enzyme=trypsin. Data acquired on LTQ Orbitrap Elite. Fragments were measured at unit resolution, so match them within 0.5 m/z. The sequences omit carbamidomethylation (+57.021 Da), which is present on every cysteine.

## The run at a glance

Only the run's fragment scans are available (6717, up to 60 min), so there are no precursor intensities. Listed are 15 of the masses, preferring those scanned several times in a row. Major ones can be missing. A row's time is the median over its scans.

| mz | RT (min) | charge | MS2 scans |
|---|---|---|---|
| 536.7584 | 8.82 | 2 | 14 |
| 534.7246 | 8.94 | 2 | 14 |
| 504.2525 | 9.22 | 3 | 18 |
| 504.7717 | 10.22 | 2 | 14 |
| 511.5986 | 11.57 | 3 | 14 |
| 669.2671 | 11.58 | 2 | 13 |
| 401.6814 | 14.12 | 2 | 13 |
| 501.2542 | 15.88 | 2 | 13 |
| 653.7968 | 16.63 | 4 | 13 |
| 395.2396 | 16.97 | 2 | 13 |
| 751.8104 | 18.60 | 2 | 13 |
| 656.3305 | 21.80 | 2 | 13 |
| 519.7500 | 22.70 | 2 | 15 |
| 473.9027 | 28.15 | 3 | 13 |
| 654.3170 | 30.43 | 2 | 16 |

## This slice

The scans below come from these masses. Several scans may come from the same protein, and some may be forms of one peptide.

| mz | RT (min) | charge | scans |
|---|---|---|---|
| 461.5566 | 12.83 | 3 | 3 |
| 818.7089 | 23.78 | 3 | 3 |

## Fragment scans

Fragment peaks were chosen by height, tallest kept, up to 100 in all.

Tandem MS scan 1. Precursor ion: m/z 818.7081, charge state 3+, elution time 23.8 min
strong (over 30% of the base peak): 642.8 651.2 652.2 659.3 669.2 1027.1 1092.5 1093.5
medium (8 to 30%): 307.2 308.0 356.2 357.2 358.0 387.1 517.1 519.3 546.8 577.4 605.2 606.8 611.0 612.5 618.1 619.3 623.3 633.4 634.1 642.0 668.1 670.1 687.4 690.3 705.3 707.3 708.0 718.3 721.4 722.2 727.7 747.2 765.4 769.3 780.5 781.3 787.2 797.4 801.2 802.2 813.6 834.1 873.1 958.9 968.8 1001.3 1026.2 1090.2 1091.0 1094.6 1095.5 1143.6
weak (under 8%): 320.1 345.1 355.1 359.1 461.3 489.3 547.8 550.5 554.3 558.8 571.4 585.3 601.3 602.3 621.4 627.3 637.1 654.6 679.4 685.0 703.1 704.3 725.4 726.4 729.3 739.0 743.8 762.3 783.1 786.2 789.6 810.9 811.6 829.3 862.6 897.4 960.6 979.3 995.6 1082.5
Fragment ions:
y10	1092.5
y10 iso1	1093.5
y18(2+)	1026.2
y2	307.2
y11(2+)	611.0
y19(2+)	1090.2
y10(2+)	546.8
b5 or b10(2+)	618.1
y14(2+)	797.4
b4	519.3
b3-NH3	387.1
y17(2+)	968.8
y9	995.6
Peptide matches:
* DCKDVDECVLKPSICGTAVCK 90%

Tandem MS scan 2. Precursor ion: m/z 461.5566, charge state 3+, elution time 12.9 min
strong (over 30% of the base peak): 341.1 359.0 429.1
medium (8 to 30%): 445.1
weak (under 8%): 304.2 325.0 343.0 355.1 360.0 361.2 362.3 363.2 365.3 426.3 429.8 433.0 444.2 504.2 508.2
Fragment ions: no assignments
Peptide matches:
* LQHELEEAEER 85%

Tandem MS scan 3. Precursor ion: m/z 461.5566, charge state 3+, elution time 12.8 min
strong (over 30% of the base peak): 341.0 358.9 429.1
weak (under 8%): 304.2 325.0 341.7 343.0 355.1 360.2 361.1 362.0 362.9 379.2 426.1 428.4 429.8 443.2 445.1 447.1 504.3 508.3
Fragment ions:
b4	358.9
Peptide matches:
* [+42.0106]-ATGSAQGSFTGQTK 40%
* LQHELEEAEER 25%
Another sequence also explains some of the peaks.

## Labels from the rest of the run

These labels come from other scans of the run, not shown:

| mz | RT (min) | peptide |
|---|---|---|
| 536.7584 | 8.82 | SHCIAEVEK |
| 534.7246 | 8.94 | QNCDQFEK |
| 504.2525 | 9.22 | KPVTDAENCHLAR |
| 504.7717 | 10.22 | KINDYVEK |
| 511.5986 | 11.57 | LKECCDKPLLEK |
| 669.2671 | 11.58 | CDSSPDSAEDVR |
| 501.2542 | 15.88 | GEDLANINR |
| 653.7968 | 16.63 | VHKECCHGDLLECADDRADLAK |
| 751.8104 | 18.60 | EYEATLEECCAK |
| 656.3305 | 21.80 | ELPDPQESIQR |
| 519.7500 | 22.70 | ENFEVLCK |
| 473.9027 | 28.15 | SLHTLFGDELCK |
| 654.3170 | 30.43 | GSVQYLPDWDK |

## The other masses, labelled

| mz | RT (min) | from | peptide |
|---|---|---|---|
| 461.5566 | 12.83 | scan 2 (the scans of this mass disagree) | LQHELEEAEER |
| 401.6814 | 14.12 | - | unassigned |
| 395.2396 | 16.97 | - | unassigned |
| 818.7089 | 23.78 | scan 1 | DCKDVDECVLKPSICGTAVCK |